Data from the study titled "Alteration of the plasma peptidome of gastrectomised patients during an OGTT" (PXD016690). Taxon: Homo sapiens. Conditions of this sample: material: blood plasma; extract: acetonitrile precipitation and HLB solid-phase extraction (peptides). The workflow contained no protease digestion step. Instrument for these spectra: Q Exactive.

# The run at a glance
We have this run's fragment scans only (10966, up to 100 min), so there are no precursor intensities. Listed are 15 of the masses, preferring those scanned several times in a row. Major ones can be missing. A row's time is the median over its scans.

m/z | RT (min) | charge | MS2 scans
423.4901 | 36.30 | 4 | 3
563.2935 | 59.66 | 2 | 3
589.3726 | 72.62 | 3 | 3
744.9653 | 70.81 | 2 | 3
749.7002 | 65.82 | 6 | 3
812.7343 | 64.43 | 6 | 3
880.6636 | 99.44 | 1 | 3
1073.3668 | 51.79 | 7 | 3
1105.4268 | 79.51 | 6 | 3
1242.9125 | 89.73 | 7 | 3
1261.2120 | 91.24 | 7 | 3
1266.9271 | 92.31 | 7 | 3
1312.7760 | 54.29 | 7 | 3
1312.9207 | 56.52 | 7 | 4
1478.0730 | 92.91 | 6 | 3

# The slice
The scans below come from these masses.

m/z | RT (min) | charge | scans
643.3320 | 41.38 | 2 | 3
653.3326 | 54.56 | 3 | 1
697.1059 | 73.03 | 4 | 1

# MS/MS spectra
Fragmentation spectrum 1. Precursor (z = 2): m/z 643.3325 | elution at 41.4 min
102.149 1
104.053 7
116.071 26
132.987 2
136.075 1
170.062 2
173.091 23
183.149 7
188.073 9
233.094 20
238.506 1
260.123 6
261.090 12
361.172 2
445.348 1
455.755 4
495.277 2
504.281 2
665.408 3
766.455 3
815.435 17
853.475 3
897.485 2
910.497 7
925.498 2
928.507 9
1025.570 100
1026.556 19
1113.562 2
Peak annotations:
| m/z | ion |
|---|---|
| 116.071 | y1 |
| 173.091 | y2 |
| 260.123 | y3 |
| 361.172 | y4 |
| 815.435 | y8 |
| 928.507 | y9 |
| 1025.570 | y10 |
| 261.090 | b2 |
| 925.498 | b8 |
| 1026.556 | b9 |
| 1113.562 | b10 |
| 910.497 | y9-H2O |
| 455.755 | y9-H2O²⁺ |
| 504.281 | y10-H2O²⁺ |
| 233.094 | a2 |
| 665.408 | PLGRQL internal |
| 104.053 | immonium M |
Suggested sequence: MEPLGRQLTSGP
Certainty: 99%

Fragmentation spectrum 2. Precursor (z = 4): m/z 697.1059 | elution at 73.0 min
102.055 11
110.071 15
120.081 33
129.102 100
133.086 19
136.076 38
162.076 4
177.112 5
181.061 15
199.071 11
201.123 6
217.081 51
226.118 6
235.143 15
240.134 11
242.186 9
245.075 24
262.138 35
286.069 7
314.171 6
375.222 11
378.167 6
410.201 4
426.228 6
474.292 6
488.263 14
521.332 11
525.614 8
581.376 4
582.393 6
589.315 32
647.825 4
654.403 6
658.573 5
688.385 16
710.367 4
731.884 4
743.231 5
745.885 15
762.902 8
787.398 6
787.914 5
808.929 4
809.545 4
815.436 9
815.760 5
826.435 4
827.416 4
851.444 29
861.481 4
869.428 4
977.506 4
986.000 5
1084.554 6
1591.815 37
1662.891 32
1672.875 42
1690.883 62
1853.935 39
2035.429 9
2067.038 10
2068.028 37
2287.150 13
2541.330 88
Peak annotations:
| m/z | ion |
|---|---|
| 262.138 | y2 |
| 375.222 | y3 |
| 474.292 | y4 |
| 589.315 | y5 |
| 688.385 | y6 |
| 851.444 | y7 |
| 426.228 | y7²⁺ |
| 815.436 | y21³⁺ |
| 2541.330 | y22 |
| 245.075 | b2 |
| 217.081 | a2 |
| 314.171 | VDV internal |
| 378.167 | YVD internal |
| 410.201 | PPQS internal |
| 102.055 | immonium E |
| 136.076 | immonium Y |
Suggested sequence: DEPPQSPWDRVKDLATVYVDVLKD
Certainty: 90%

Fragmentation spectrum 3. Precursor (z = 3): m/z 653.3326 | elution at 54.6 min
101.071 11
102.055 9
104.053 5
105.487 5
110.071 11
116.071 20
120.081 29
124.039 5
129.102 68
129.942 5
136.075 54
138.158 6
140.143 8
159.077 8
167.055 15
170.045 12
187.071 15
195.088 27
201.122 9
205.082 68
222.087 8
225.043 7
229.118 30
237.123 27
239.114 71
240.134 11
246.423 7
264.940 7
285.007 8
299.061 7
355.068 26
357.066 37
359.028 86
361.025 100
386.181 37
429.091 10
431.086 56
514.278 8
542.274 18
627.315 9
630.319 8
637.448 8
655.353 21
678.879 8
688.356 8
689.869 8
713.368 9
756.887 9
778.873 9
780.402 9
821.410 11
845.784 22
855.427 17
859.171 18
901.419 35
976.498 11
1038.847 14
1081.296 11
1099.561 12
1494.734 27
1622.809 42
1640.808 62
Peak annotations:
| m/z | ion |
|---|---|
| 205.082 | y2 |
| 239.114 | b2 |
| 386.181 | b3 |
| 542.274 | b5 |
| 655.353 | b6 |
| 901.419 | b8 |
| 713.368 | b13²⁺ |
| 756.887 | b14²⁺ |
| 1640.808 | b15 |
| 187.071 | y2-H2O |
| 1494.734 | b14-H2O |
| 1622.809 | b15-H2O |
| 514.278 | a5 |
| 101.071 | immonium Q |
| 104.053 | immonium M |
| 110.071 | immonium H |
| 120.081 | immonium F |
Suggested sequence: THFGVLMDLPRSASQLDA
Certainty: 99%

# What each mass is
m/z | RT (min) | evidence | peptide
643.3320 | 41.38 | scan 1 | MEPLGRQLTSGP
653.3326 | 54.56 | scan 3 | THFGVLMDLPRSASQLDA
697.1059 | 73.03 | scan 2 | DEPPQSPWDRVKDLATVYVDVLKD